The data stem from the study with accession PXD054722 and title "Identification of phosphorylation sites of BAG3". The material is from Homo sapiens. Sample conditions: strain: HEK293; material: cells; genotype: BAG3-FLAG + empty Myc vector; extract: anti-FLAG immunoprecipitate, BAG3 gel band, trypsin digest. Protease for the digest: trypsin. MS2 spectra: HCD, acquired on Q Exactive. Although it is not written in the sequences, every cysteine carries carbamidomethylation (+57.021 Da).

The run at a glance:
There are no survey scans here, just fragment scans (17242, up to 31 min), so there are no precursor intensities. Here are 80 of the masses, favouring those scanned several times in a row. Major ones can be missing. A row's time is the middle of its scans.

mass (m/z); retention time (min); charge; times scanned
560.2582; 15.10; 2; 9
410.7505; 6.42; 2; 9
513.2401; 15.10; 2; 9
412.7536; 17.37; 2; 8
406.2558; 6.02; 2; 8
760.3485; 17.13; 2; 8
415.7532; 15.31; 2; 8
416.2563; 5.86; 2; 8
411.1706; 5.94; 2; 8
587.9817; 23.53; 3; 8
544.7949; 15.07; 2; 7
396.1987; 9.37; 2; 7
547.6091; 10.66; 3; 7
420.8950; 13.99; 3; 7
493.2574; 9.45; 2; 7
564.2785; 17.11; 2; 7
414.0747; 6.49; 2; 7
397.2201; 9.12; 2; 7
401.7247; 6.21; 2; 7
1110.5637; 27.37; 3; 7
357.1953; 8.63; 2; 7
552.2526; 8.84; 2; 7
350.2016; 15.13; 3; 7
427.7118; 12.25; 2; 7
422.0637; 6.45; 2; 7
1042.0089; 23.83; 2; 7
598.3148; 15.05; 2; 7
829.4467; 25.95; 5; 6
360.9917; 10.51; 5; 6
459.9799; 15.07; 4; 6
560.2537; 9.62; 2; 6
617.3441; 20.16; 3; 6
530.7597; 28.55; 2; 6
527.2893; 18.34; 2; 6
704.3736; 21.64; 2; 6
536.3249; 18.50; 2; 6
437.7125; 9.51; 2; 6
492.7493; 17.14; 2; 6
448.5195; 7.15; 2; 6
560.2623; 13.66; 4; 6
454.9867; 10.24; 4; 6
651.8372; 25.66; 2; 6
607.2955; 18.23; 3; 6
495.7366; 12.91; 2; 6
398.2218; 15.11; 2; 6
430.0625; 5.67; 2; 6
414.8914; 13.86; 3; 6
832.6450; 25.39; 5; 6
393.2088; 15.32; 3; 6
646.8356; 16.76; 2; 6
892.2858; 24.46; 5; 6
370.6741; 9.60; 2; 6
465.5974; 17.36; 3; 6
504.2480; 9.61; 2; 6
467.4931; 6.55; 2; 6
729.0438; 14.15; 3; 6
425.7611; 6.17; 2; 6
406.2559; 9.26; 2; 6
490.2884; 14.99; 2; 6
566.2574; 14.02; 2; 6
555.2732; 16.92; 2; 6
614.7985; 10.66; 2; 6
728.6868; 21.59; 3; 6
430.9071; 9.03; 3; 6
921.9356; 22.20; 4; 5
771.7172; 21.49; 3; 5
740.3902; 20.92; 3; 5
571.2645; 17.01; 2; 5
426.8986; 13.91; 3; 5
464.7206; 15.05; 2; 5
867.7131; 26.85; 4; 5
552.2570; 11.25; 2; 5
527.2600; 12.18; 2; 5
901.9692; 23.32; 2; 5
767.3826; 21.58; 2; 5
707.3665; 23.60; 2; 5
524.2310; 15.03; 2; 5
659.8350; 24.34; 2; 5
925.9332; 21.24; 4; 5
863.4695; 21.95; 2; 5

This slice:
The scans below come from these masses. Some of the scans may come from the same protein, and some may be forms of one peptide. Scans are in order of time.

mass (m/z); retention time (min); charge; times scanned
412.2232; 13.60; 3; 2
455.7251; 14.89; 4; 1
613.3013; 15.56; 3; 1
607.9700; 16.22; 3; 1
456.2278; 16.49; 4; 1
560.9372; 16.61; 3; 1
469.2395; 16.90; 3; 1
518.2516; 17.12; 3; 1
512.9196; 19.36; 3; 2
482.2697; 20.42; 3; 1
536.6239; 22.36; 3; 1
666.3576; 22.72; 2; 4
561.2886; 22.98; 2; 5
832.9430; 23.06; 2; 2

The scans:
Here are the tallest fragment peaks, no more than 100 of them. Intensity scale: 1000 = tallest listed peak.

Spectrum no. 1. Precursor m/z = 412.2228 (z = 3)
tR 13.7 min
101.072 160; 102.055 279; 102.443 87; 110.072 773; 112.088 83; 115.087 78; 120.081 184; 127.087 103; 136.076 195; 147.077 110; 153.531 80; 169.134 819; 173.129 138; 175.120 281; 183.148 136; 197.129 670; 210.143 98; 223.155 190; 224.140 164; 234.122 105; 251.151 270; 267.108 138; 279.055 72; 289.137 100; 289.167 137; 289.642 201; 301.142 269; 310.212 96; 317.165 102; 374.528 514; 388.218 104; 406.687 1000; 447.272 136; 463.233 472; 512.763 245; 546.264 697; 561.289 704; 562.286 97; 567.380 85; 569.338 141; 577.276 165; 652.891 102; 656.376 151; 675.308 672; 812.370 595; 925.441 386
Rank 1: IPVLHEGAENR
Match confidence: very high, 99%
Assignments:
102.06 → immonium E
110.07 → immonium H
112.09 → immonium R-NH3
169.13 → PV-CO internal
175.12 → y1
183.15 → a2
197.13 → PV internal
223.16 → LH-CO internal
251.15 → LH internal
267.11 → HE internal
289.17 → y2
310.21 → b3
374.53 → y10^3+
406.69 → y7^2+
447.27 → PVLH internal
463.23 → y8^2+
512.76 → y9^2+
546.26 → y5
561.29 → y10^2+
675.31 → y6
812.37 → y7
925.44 → y8

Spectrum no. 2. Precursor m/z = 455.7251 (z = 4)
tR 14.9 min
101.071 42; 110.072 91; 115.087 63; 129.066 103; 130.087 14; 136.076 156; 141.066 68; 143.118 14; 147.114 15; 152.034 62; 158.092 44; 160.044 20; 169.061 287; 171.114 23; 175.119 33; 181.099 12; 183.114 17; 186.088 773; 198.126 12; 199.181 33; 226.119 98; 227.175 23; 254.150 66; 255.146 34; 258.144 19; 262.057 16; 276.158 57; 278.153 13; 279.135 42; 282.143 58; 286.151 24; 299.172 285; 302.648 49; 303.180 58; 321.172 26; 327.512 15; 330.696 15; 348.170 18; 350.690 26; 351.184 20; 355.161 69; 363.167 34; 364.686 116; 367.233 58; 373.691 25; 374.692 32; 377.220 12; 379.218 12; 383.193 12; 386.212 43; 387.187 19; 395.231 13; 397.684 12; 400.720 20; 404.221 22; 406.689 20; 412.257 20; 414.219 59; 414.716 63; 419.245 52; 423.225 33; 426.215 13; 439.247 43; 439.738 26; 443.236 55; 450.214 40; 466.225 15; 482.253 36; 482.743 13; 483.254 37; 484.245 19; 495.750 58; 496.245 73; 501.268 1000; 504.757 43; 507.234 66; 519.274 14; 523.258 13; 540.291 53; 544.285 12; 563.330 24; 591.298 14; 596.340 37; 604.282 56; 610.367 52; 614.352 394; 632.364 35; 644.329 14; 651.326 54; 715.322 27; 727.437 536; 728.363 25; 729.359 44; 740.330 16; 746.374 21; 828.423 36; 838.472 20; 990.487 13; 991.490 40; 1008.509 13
Rank 1: [Gln->pyro-Glu]-QVHPFHVYPQPGM[Oxidation]QR
Match confidence: high, 90%
Assignments:
101.07 → immonium Q
110.07 → immonium H
136.08 → immonium Y
158.09 → y1-NH3
175.12 → y1
183.11 → a2
286.15 → y2-NH3
302.65 → y5^2+
303.18 → y2
348.17 → b3
406.69 → y7-NH3^2+
414.72 → b7^2+
443.24 → y4-CH4SO
450.21 → y3
496.25 → b8^2+
507.23 → y4
540.29 → y5-CH4SO
604.28 → y5
715.32 → y6-NH3
728.36 → y12-NH3^2+
729.36 → b6
828.42 → b7
991.49 → b8

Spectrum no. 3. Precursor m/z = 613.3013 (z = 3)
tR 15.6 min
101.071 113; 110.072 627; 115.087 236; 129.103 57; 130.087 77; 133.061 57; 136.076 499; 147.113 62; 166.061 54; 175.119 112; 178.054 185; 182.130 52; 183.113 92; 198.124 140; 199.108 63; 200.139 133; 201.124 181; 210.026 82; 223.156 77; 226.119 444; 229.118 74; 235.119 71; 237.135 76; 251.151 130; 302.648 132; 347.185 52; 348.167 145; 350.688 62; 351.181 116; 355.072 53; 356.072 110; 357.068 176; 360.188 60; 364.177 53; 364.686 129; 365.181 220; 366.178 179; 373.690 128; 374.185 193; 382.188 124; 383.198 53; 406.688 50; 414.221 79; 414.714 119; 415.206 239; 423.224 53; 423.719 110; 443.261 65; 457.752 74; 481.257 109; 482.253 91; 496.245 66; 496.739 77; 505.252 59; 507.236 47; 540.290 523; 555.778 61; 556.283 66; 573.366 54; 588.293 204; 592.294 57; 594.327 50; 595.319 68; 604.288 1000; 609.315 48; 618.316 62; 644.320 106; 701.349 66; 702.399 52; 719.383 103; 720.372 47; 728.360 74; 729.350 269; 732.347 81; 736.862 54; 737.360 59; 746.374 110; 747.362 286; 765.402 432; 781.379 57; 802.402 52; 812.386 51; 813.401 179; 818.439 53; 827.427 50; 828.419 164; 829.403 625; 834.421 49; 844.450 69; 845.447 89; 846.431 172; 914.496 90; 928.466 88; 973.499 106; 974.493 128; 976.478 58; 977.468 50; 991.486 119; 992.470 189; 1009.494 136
Compared with scan 2, the neutral mass is about 18.01 Da heavier. The peaks in common include that scan's y1, y4, y5 and y5^2+. Shifted by that mass, divided by the ion's charge: that scan's b3 to 366.18, b6 to 747.36, b7 to 846.43, b7^2+ to 423.72, b8 to 1009.49.
Rank 1: Q[Deamidated]VHPFHVYPQPGM[Oxidation]QR
Match confidence: very high, 99%
Assignments:
101.07 → immonium Q
110.07 → immonium H
136.08 → immonium Y
175.12 → y1
198.12 → PQ-CO internal
201.12 → a2
226.12 → PQ internal
229.12 → b2
235.12 → HP internal
237.14 → VH internal
302.65 → y5^2+
348.17 → b3-H2O
365.18 → b6-H2O^2+
366.18 → b3
374.19 → b6^2+
382.19 → HPF internal
406.69 → y7-NH3^2+
414.71 → b7-H2O^2+
415.21 → y7^2+
423.72 → b7^2+
481.26 → VHPF internal
496.25 → b8-H2O^2+
496.74 → y8^2+
505.25 → b8^2+
507.24 → y4
540.29 → y5-CH4SO
592.29 → b5-H2O
604.29 → y5
644.32 → PFHVY internal
728.36 → y12-NH3^2+
729.35 → b6-H2O
732.35 → y6
736.86 → y12^2+
737.36 → y12^2+ isotope
747.36 → b6
765.40 → y7-CH4SO
812.39 → y7-NH3
818.44 → a7
828.42 → b7-H2O
829.40 → y7
846.43 → b7
928.47 → y8-CH4SO
991.49 → b8-H2O
992.47 → y8
1009.49 → b8

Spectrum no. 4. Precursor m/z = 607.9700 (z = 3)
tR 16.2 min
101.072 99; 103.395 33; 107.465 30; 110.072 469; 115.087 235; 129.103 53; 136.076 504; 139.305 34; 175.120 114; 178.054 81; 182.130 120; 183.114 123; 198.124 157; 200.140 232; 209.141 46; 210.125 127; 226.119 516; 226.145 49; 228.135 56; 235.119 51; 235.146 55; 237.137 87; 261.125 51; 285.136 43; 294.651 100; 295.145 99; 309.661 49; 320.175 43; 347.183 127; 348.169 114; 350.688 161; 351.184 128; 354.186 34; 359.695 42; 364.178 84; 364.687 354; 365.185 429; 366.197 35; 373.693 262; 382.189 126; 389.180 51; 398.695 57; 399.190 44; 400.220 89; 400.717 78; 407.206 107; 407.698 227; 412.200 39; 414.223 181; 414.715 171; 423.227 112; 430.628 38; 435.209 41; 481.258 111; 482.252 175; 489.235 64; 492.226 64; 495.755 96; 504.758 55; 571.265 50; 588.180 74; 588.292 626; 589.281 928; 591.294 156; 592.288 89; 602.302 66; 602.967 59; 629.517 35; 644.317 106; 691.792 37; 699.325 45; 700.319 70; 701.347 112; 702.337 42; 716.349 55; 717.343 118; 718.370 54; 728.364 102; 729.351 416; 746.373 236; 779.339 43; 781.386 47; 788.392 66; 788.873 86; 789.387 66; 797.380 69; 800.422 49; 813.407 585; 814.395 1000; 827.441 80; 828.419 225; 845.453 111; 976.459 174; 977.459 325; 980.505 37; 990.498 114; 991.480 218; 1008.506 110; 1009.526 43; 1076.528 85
Rank 1: QVHPFHVYPQPGMQ[Deamidated]R
Match confidence: high, 95%
Assignments:
101.07 → a1
110.07 → immonium H
136.08 → immonium Y
175.12 → y1
198.12 → PQ-CO internal
200.14 → a2
209.14 → VH-CO internal
210.13 → b2-H2O
226.12 → PQ internal
228.14 → b2
235.12 → HP internal
237.14 → VH internal
261.13 → YP internal
285.14 → FH internal
295.15 → y5^2+
347.18 → b3-H2O
348.17 → b3-NH3
364.69 → b6-H2O^2+
365.19 → b6-NH3^2+
373.69 → b6^2+
382.19 → HPF internal
399.19 → y7-NH3^2+
407.70 → y7^2+
414.22 → b7-H2O^2+
414.72 → b7-NH3^2+
423.23 → b7^2+
435.21 → y3
481.26 → VHPF internal
489.24 → y8^2+
492.23 → y4
495.76 → b8-H2O^2+
504.76 → b8^2+
589.28 → y5
592.29 → b5-NH3
602.30 → p-NH3^3+
700.32 → y6-NH3
717.34 → y6
728.36 → b6-H2O
729.35 → y12^2+
746.37 → b6
789.39 → y13-NH3^2+
797.38 → y7-NH3
814.40 → y7
827.44 → b7-H2O
828.42 → b7-NH3
845.45 → b7
977.46 → y8
990.50 → b8-H2O
991.48 → b8-NH3
1008.51 → b8
1076.53 → y9

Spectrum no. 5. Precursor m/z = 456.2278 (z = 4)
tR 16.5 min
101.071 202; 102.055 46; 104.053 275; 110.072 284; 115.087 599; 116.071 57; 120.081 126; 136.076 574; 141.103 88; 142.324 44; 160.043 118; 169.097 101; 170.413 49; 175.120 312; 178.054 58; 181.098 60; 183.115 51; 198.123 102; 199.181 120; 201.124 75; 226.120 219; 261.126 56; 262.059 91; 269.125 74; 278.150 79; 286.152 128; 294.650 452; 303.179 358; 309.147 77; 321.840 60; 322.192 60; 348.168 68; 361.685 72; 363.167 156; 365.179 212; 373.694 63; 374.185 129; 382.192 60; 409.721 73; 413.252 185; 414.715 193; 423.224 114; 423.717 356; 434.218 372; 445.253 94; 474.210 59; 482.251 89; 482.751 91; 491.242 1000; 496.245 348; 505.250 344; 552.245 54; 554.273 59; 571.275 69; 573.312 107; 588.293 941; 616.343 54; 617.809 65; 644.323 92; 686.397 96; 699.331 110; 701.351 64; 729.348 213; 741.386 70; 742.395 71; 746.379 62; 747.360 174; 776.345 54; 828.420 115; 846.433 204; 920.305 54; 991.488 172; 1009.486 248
Against scan 3, this peptide measures about 16.00 Da lighter. Recurring here: that scan's b6, b6^2+, b7, b7^2+, b8, b8^2+ and y1. Shifted by that mass, divided by the ion's charge: scan 3's y4 to 491.24, y5 to 588.29, y5^2+ to 294.65.
Rank 1: Q[Deamidated]VHPFHVYPQPGMQR
Match confidence: very high, 98%
Assignments:
101.07 → immonium Q
102.06 → a1
104.05 → immonium M
110.07 → immonium H
120.08 → immonium F
136.08 → immonium Y
175.12 → y1
198.12 → PQ-CO internal
201.12 → a2
226.12 → PQ internal
261.13 → YP internal
286.15 → y2-NH3
294.65 → y5^2+
303.18 → y2
348.17 → b3-H2O
365.18 → b6-H2O^2+
374.19 → b6^2+
382.19 → HPF internal
414.72 → b7-H2O^2+
423.72 → b7^2+
434.22 → y3
474.21 → y4-NH3
491.24 → y4
496.25 → b8-H2O^2+
505.25 → b8^2+
571.28 → y5-NH3
588.29 → y5
617.81 → b10^2+
644.32 → PFHVY internal
699.33 → y6-NH3
729.35 → b6-H2O
747.36 → b6
828.42 → b7-H2O
846.43 → b7
991.49 → b8-H2O
1009.49 → b8

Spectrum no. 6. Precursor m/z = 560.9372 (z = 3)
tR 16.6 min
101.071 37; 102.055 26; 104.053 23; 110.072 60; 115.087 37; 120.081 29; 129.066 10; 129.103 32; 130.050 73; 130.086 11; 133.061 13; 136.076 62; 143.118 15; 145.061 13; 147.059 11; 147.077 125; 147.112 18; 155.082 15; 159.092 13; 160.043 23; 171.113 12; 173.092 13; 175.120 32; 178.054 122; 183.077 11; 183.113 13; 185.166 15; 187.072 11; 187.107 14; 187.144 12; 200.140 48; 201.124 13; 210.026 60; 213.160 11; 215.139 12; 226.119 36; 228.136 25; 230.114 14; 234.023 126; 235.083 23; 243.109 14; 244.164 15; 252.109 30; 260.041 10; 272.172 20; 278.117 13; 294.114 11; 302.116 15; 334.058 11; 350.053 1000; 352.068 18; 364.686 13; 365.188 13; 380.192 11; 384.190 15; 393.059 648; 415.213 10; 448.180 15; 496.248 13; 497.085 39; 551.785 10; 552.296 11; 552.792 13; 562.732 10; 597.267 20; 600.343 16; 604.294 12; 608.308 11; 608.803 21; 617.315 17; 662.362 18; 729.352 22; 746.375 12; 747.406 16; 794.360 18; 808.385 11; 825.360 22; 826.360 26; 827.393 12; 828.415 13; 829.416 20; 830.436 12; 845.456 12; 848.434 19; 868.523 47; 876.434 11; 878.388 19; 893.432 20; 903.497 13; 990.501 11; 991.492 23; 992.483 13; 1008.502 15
Relative to scan 4, the neutral mass is about 141.10 Da lighter. Shared peaks include that scan's b2, b6, b7 and b8. Shifted by that mass: scan 4's y3 to 294.11 (y2 here), y5 to 448.18 (y4 here).
Rank 1: QVHPFHVYPQPGM[Oxidation]Q
Match confidence: moderate, 75%
Could also be: QVHPFHVYPQP[Oxidation]GMQ [very low, 5%]; anything else [very low, 20%]
The doubt is over which residue is modified.
Assignments under the best match:
101.07 → a1
104.05 → immonium M
110.07 → immonium H
120.08 → immonium F
129.07 → y1-H2O
130.05 → y1-NH3
136.08 → immonium Y
147.08 → y1
200.14 → a2
228.14 → b2
230.11 → y2-CH4SO
294.11 → y2
364.69 → b6-H2O^2+
365.19 → b3
384.19 → y4-CH4SO
448.18 → y4
496.25 → b8-NH3^2+
608.31 → b10-H2O^2+
608.80 → b10-NH3^2+
617.32 → b10^2+
729.35 → b6-NH3
746.38 → b6
828.42 → b7-NH3
845.46 → b7
990.50 → b8-H2O
991.49 → b8-NH3
1008.50 → b8

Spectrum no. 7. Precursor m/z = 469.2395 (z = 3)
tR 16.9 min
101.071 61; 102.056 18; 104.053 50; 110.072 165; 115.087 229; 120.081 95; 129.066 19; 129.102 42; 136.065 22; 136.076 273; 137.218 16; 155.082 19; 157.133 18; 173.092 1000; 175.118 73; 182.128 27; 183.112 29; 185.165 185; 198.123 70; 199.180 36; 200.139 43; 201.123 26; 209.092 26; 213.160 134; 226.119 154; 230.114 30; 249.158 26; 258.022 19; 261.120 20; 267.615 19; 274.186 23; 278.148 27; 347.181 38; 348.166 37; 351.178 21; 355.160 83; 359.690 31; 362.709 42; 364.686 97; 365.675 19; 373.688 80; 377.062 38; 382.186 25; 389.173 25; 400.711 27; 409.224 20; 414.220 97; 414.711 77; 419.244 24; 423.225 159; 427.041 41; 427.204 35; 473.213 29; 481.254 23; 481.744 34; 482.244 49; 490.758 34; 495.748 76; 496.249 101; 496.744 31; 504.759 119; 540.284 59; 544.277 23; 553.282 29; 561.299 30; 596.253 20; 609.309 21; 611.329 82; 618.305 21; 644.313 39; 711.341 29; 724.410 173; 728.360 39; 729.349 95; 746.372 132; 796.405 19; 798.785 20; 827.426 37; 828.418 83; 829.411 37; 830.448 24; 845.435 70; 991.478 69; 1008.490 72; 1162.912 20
Against scan 4, the neutral mass is about 416.19 Da lighter. Recurring here: scan 4's b6, b6^2+, b7, b7^2+, b8 and b8^2+. Shifted by that mass: scan 4's y5 to 173.09 (y2 here).
Rank 1: QVHPFHVYPQPG
Match confidence: very high, 99%
Assignments:
101.07 → a1
110.07 → immonium H
120.08 → immonium F
136.08 → immonium Y
155.08 → y2-H2O
173.09 → y2
198.12 → PQ-CO internal
200.14 → a2
226.12 → PQ internal
347.18 → b3-H2O
348.17 → b3-NH3
364.69 → b6-H2O^2+
373.69 → b6^2+
382.19 → HPF internal
414.22 → b7-H2O^2+
414.71 → b7-NH3^2+
423.23 → b7^2+
481.25 → VHPF internal
495.75 → b8-H2O^2+
496.25 → b8-NH3^2+
504.76 → b8^2+
544.28 → b9-H2O^2+
553.28 → b9^2+
609.31 → b5
728.36 → b6-H2O
729.35 → b6-NH3
746.37 → b6
827.43 → b7-H2O
828.42 → b7-NH3
845.44 → b7
991.48 → b8-NH3
1008.49 → b8

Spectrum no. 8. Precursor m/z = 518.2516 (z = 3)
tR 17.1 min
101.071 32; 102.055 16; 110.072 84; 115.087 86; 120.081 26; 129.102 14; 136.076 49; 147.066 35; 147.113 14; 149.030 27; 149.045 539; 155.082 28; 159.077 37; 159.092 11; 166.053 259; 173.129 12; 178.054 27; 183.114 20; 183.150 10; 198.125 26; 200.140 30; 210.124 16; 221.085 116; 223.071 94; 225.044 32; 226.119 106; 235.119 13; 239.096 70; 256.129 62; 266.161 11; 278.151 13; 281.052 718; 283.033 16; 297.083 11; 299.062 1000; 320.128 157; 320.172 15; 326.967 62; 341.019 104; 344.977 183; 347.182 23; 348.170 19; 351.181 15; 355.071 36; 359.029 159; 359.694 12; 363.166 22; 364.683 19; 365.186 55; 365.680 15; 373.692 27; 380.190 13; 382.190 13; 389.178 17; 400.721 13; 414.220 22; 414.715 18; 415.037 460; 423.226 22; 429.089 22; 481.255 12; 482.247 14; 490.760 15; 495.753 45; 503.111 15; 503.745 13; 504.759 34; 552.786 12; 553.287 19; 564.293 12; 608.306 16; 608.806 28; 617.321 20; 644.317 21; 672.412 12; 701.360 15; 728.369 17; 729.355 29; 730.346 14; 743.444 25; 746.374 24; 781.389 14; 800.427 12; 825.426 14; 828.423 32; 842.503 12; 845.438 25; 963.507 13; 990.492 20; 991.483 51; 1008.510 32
Relative to scan 7, this peptide measures about 147.04 Da heavier. Shared peaks include scan 7's b6, b6^2+, b7, b7^2+, b8, b8^2+ and b9^2+. Shifted by that mass: scan 7's y2 to 320.13 (y3 here).
Rank 1: QVHPFHVYPQPGM[Oxidation]
Match confidence: very high, 99%
Assignments:
101.07 → a1
102.06 → y1-CH4SO
110.07 → immonium H
120.08 → immonium F
136.08 → immonium Y
159.08 → y2-CH4SO
166.05 → y1
200.14 → a2
210.12 → b2-H2O
223.07 → y2
256.13 → y3-CH4SO
320.13 → y3
347.18 → b3-H2O
348.17 → b3-NH3
364.68 → b6-H2O^2+
373.69 → b6^2+
382.19 → HPF internal
414.22 → b7-H2O^2+
414.72 → b7-NH3^2+
423.23 → b7^2+
481.26 → VHPF internal
495.75 → b8-H2O^2+
504.76 → b8^2+
553.29 → b9^2+
608.31 → b10-H2O^2+
608.81 → b10-NH3^2+
617.32 → b10^2+
644.32 → PFHVY internal
728.37 → b6-H2O
729.36 → b6-NH3
746.37 → b6
828.42 → b7-NH3
845.44 → b7
990.49 → b8-H2O
991.48 → b8-NH3
1008.51 → b8

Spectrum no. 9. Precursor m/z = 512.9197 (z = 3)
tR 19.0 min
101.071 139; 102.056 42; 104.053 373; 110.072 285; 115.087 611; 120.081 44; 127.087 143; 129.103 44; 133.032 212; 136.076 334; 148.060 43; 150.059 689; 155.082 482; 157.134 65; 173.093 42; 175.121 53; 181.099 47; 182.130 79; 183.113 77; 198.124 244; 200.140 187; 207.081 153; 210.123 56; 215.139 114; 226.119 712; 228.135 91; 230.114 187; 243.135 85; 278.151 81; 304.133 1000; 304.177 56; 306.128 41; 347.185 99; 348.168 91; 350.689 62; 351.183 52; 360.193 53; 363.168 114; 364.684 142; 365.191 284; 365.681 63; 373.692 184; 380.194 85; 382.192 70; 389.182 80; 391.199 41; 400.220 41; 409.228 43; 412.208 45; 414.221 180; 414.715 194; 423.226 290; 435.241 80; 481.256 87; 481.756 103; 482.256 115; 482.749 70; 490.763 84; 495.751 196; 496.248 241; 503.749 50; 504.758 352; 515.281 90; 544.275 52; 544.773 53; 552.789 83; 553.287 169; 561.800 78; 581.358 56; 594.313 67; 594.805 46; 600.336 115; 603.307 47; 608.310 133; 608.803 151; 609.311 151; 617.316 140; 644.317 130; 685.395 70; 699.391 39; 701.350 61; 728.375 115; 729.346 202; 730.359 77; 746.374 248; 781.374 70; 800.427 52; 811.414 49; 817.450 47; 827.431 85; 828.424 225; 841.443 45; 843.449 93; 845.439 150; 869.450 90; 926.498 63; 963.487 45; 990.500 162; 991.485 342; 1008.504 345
Compared with scan 8, this peptide measures about 16.00 Da lighter. Recurring here: scan 8's b6, b6^2+, b7, b7^2+, b8, b8^2+, b9^2+ and b10^2+. Shifted by that mass: scan 8's y1 to 150.06, y2 to 207.08, y3 to 304.13.
Rank 1: QVHPFHVYPQPGM
Match confidence: very high, 99%
Assignments:
101.07 → a1
104.05 → immonium M
110.07 → immonium H
120.08 → immonium F
127.09 → PG-CO internal
136.08 → immonium Y
150.06 → y1
155.08 → PG internal
198.12 → PQ-CO internal
200.14 → a2
207.08 → y2
210.12 → b2-H2O
226.12 → PQ internal
228.14 → b2
304.13 → y3
347.19 → b3-H2O
348.17 → b3-NH3
360.19 → VYP internal
364.68 → b6-H2O^2+
365.19 → b3
373.69 → b6^2+
380.19 → PQPG internal
389.18 → YPQ internal
414.22 → b7-H2O^2+
414.72 → b7-NH3^2+
423.23 → b7^2+
481.26 → VHPF internal
495.75 → b8-H2O^2+
496.25 → b8-NH3^2+
504.76 → b8^2+
544.28 → b9-H2O^2+
544.77 → b9-NH3^2+
553.29 → b9^2+
608.31 → b10-H2O^2+
608.80 → b10-NH3^2+
609.31 → b5
617.32 → b10^2+
644.32 → PFHVY internal
728.38 → b6-H2O
729.35 → b6-NH3
746.37 → b6
817.45 → a7
827.43 → b7-H2O
828.42 → b7-NH3
845.44 → b7
990.50 → b8-H2O
991.49 → b8-NH3
1008.50 → b8

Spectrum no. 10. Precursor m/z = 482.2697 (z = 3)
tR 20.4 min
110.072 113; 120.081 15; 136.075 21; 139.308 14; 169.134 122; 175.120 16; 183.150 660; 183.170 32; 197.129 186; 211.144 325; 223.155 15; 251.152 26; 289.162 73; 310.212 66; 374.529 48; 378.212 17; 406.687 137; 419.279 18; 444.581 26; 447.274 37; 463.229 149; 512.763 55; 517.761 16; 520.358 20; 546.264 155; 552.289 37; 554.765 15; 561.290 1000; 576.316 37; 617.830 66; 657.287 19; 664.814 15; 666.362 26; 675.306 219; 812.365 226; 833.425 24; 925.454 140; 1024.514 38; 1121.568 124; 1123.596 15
Relative to scan 1, the neutral mass is about 210.14 Da heavier. Shared peaks include scan 1's y6, y7, y7^2+, y8, y8^2+, y9^2+, y10^2+ and y10^3+.
Rank 1: IPIPVLHEGAENR
Match confidence: very high, 99%
Assignments:
110.07 → immonium H
169.13 → PV-CO internal
175.12 → y1
183.15 → a2
197.13 → PV internal
211.14 → b2
223.16 → LH-CO internal
251.15 → LH internal
289.16 → y2
310.21 → IPV internal
374.53 → y10^3+
406.69 → y7^2+
447.27 → PVLH internal
463.23 → y8^2+
512.76 → y9^2+
546.26 → y5
552.29 → y10-H2O^2+
561.29 → y10^2+
576.32 → PVLHE internal
617.83 → y11^2+
666.36 → y12^2+
675.31 → y6
812.37 → y7
925.45 → y8
1024.51 → y9
1121.57 → y10

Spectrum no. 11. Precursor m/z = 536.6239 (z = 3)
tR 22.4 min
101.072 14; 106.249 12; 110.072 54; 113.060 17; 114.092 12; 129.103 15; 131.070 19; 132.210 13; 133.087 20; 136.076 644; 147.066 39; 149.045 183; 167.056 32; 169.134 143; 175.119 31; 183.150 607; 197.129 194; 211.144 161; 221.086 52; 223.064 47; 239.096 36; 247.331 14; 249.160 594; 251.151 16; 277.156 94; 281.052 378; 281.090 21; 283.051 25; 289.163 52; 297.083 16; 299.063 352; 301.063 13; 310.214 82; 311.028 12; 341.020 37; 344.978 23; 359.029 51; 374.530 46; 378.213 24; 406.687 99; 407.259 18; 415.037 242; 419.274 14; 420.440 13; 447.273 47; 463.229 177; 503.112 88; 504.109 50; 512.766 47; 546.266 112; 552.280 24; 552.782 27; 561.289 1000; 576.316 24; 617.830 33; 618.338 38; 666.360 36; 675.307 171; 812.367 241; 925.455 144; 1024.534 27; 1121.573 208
Compared with scan 10, the neutral mass is about 163.06 Da heavier. Recurring here: scan 10's y7^2+, y8, y8^2+, y9^2+, y10, y10^2+, y11^2+ and y12^2+.
Rank 1: YIPIPVLHEGAENR
Match confidence: very high, 99%
Assignments:
110.07 → immonium H
136.08 → immonium Y
169.13 → PV-CO internal
175.12 → y1
183.15 → IP-CO internal
197.13 → PV internal
211.14 → IP internal
249.16 → a2
251.15 → LH internal
277.16 → b2
289.16 → y2
310.21 → IPV internal
406.69 → y7^2+
447.27 → PVLH internal
463.23 → y8^2+
512.77 → y9^2+
546.27 → y5
552.28 → y10-H2O^2+
552.78 → y10-NH3^2+
561.29 → y10^2+
576.32 → PVLHE internal
617.83 → y11^2+
666.36 → y12^2+
675.31 → y6
812.37 → y7
925.46 → y8
1121.57 → y10

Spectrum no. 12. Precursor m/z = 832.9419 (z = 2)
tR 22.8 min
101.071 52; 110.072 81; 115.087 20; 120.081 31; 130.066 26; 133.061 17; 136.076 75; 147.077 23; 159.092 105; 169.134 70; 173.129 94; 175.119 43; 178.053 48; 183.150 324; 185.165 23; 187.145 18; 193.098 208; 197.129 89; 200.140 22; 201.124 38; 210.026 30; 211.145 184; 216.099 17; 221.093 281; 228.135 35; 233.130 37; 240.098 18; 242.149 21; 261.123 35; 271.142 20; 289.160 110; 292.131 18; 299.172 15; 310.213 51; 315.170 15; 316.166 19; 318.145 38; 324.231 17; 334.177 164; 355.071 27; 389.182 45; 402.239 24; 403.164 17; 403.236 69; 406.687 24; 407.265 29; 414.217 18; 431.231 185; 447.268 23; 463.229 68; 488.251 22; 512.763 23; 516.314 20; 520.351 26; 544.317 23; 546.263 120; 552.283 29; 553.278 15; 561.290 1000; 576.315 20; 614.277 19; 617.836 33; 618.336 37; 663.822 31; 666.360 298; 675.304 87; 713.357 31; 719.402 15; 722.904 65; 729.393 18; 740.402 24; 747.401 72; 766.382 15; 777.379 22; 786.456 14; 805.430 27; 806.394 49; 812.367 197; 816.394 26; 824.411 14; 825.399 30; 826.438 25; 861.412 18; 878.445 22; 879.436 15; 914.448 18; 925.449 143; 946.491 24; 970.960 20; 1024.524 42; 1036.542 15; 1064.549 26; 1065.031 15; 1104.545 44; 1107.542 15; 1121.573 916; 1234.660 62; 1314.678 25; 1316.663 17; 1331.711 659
Against scan 11, this peptide measures about 57.02 Da heavier. Shared peaks include scan 11's y7^2+, y8, y8^2+, y9^2+, y10, y10^2+, y11^2+ and y12^2+. Moved by the same mass: scan 11's b2 to 334.18 (b3 here).
Rank 1: GYIPIPVLHEGAENR
Match confidence: very high, 99%
Assignments:
110.07 → immonium H
136.08 → immonium Y
169.13 → PV-CO internal
175.12 → y1
183.15 → IP-CO internal
193.10 → a2
197.13 → PV internal
211.15 → IP internal
221.09 → b2
289.16 → y2
310.21 → IPV internal
316.17 → b3-H2O
324.23 → IPI internal
334.18 → b3
403.24 → a4
406.69 → y7^2+
407.27 → PIPV internal
431.23 → b4
463.23 → y8^2+
512.76 → y9^2+
520.35 → PIPVL internal
544.32 → b5
546.26 → y5
552.28 → y10-H2O^2+
561.29 → y10^2+
576.32 → PVLHE internal
617.84 → y11^2+
618.34 → y11^2+ isotope
666.36 → y12^2+
675.30 → y6
722.90 → y13^2+
812.37 → y7
925.45 → y8
1024.52 → y9
1104.55 → y10-NH3
1121.57 → y10
1234.66 → y11
1314.68 → y12-NH3
1331.71 → y12

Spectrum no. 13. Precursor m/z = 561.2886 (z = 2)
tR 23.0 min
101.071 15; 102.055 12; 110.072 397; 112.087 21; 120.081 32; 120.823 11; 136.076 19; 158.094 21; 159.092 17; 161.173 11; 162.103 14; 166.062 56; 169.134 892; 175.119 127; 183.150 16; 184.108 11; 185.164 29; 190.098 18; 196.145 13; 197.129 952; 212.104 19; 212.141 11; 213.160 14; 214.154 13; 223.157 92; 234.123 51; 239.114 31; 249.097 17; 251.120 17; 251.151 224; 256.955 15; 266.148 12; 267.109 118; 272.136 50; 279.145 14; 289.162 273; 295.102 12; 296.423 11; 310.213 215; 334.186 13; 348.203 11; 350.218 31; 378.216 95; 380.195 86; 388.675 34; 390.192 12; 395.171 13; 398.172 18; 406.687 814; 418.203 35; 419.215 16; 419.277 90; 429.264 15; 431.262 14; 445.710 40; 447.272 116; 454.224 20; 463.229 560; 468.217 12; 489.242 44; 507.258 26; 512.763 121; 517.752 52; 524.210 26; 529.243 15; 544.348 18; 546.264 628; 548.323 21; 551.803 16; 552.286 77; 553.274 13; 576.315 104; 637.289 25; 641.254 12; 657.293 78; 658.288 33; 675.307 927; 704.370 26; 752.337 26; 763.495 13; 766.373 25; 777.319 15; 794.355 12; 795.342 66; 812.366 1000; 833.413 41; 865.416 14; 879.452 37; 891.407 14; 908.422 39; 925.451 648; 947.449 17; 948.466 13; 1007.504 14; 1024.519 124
Against scan 1, the neutral mass is about 113.08 Da lighter. Shared peaks include scan 1's y2, y5, y6, y7, y7^2+, y8, y8^2+ and y9^2+. Moved by the same mass: that scan's b3 to 197.13 (b2 here).
Rank 1: PVLHEGAENR
Match confidence: very high, 99%
Assignments:
102.06 → immonium E
110.07 → immonium H
112.09 → immonium R-NH3
158.09 → y1-NH3
169.13 → a2
175.12 → y1
185.16 → VL-CO internal
197.13 → b2
213.16 → VL internal
223.16 → LH-CO internal
239.11 → HE-CO internal
249.10 → HE-H2O internal
251.15 → LH internal
267.11 → HE internal
272.14 → y2-NH3
289.16 → y2
310.21 → b3
350.22 → VLH internal
380.20 → LHE internal
395.17 → HEGA internal
398.17 → y7-NH3^2+
406.69 → y7^2+
418.20 → y3
419.28 → a4
429.26 → b4-H2O
447.27 → b4
454.22 → y8-H2O^2+
463.23 → y8^2+
489.24 → y4
512.76 → y9^2+
529.24 → y5-NH3
546.26 → y5
548.32 → a5
552.29 → p-H2O^2+
576.32 → b5
657.29 → y6-H2O
675.31 → y6
704.37 → b7
794.36 → y7-H2O
795.34 → y7-NH3
812.37 → y7
833.41 → b8
908.42 → y8-NH3
925.45 → y8
1024.52 → y9

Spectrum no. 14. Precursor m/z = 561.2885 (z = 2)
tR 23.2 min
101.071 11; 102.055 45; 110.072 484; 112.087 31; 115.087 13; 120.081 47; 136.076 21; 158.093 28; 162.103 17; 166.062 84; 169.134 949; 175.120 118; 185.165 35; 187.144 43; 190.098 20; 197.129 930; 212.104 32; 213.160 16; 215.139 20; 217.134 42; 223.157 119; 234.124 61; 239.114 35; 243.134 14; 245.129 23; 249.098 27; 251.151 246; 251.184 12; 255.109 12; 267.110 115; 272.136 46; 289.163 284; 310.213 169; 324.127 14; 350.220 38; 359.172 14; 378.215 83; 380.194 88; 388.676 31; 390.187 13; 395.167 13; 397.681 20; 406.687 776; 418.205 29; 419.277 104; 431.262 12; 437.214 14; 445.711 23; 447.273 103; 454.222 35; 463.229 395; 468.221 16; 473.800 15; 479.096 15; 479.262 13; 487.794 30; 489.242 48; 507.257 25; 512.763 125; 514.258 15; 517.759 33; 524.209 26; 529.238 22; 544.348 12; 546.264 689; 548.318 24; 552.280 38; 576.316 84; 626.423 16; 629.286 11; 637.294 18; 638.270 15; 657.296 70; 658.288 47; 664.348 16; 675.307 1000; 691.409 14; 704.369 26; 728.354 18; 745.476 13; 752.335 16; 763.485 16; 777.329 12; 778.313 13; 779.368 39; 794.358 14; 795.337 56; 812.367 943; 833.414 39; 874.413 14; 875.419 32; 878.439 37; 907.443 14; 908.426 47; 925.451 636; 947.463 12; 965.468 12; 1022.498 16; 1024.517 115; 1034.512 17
Same precursor as scan 13 and at about the same time. Shared peaks include scan 13's y5, y6, y7, y7^2+, y8, y8^2+, y9 and y9^2+.
Rank 1: PVLHEGAENR
Match confidence: very high, 99%
Assignments:
102.06 → immonium E
110.07 → immonium H
112.09 → immonium R-NH3
158.09 → y1-NH3
169.13 → a2
175.12 → y1
185.17 → VL-CO internal
197.13 → b2
213.16 → VL internal
223.16 → LH-CO internal
239.11 → HE-CO internal
249.10 → HE-H2O internal
251.15 → LH internal
267.11 → HE internal
272.14 → y2-NH3
289.16 → y2
310.21 → b3
350.22 → VLH internal
380.19 → LHE internal
395.17 → HEGA internal
397.68 → y7-H2O^2+
406.69 → y7^2+
418.21 → y3
419.28 → a4
437.21 → LHEG internal
447.27 → b4
454.22 → y8-H2O^2+
463.23 → y8^2+
479.26 → VLHE internal
489.24 → y4
512.76 → y9^2+
529.24 → y5-NH3
546.26 → y5
548.32 → a5
552.28 → p-H2O^2+
576.32 → b5
657.30 → y6-H2O
675.31 → y6
704.37 → b7
794.36 → y7-H2O
795.34 → y7-NH3
812.37 → y7
833.41 → b8
907.44 → y8-H2O
908.43 → y8-NH3
925.45 → y8
947.46 → b9
1024.52 → y9

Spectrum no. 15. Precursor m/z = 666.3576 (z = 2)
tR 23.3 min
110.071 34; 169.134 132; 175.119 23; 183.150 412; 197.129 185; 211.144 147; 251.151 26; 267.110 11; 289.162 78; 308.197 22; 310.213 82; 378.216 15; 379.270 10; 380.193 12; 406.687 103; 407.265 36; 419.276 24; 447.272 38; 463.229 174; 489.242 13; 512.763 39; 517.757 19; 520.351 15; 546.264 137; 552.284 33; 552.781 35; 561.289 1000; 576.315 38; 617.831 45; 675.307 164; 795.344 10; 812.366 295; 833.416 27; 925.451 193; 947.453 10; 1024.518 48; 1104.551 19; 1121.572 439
Against scan 1, this peptide measures about 97.05 Da heavier. Shared peaks include that scan's y5, y6, y7, y7^2+, y8, y8^2+, y9^2+ and y10^2+. Shifted by that mass: that scan's b3 to 407.27 (b4 here).
Rank 1: PIPVLHEGAENR
Match confidence: very high, 99%
Assignments:
110.07 → immonium H
169.13 → PV-CO internal
175.12 → y1
183.15 → a2
197.13 → PV internal
211.14 → b2
251.15 → LH internal
267.11 → HE internal
289.16 → y2
308.20 → b3
310.21 → IPV internal
379.27 → a4
380.19 → LHE internal
406.69 → y7^2+
407.27 → b4
447.27 → PVLH internal
463.23 → y8^2+
489.24 → y4
512.76 → y9^2+
520.35 → b5
546.26 → y5
552.28 → y10-H2O^2+
552.78 → y10-NH3^2+
561.29 → y10^2+
576.32 → PVLHE internal
617.83 → y11^2+
675.31 → y6
795.34 → y7-NH3
812.37 → y7
925.45 → y8
1024.52 → y9
1104.55 → y10-NH3
1121.57 → y10

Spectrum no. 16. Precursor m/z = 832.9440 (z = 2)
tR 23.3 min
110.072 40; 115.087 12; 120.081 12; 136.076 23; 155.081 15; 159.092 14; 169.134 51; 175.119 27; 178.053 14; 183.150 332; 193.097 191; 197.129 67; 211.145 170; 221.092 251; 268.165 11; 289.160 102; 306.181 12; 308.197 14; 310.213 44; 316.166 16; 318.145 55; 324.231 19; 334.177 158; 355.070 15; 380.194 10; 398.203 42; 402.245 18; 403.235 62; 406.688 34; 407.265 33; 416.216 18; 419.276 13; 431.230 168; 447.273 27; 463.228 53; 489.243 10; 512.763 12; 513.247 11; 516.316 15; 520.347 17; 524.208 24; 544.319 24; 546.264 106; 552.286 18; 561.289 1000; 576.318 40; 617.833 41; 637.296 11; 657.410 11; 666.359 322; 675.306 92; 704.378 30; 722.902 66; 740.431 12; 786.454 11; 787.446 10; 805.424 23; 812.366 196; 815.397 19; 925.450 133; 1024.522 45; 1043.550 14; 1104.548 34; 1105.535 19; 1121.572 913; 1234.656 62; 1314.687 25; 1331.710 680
Same precursor as scan 12 and at about the same time. The peaks in common include scan 12's y9^2+, y10, y10^2+, y11, y11^2+, y12, y12^2+ and y13^2+.
Rank 1: GYIPIPVLHEGAENR
Match confidence: very high, 99%
Assignments:
110.07 → immonium H
136.08 → immonium Y
169.13 → PV-CO internal
175.12 → y1
183.15 → IP-CO internal
193.10 → a2
197.13 → PV internal
211.15 → IP internal
221.09 → b2
289.16 → y2
306.18 → a3
308.20 → PIP internal
310.21 → IPV internal
316.17 → b3-H2O
324.23 → IPI internal
334.18 → b3
380.19 → LHE internal
403.24 → a4
406.69 → y7^2+
407.27 → PIPV internal
431.23 → b4
447.27 → PVLH internal
463.23 → y8^2+
489.24 → y4
512.76 → y9^2+
516.32 → a5
520.35 → PIPVL internal
544.32 → b5
546.26 → y5
552.29 → y10-H2O^2+
561.29 → y10^2+
576.32 → PVLHE internal
617.83 → y11^2+
657.41 → PIPVLH internal
666.36 → y12^2+
675.31 → y6
722.90 → y13^2+
740.43 → b7
812.37 → y7
925.45 → y8
1024.52 → y9
1104.55 → y10-NH3
1121.57 → y10
1234.66 → y11
1314.69 → y12-NH3
1331.71 → y12

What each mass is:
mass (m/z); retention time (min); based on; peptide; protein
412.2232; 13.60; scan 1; IPVLHEGAENR; BAG3
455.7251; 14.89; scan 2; [Gln->pyro-Glu]-QVHPFHVYPQPGM[Oxidation]QR; BAG3
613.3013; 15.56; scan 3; Q[Deamidated]VHPFHVYPQPGM[Oxidation]QR; BAG3
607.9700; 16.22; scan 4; QVHPFHVYPQPGMQ[Deamidated]R; BAG3
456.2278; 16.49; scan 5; Q[Deamidated]VHPFHVYPQPGMQR; BAG3
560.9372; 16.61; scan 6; QVHPFHVYPQPGM[Oxidation]Q (uncertain); BAG3, if the peptide is right
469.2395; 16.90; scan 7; QVHPFHVYPQPG; BAG3
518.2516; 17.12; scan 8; QVHPFHVYPQPGM[Oxidation]; BAG3
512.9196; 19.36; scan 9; QVHPFHVYPQPGM; BAG3
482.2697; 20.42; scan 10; IPIPVLHEGAENR; BAG3
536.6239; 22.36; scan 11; YIPIPVLHEGAENR; BAG3
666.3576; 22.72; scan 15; PIPVLHEGAENR; BAG3
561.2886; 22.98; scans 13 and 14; PVLHEGAENR; BAG3
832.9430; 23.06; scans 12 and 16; GYIPIPVLHEGAENR; BAG3

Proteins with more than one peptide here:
- Scans 1, 2, 3, 4, 5, 7, 8, 9, 10, 11, 12, 13, 14, 15 and 16: 9 peptides of BAG family molecular chaperone regulator 3 (BAG3, O95817). These scans cover residues 92-121 of its 575 residues. Scan 6 may belong here too.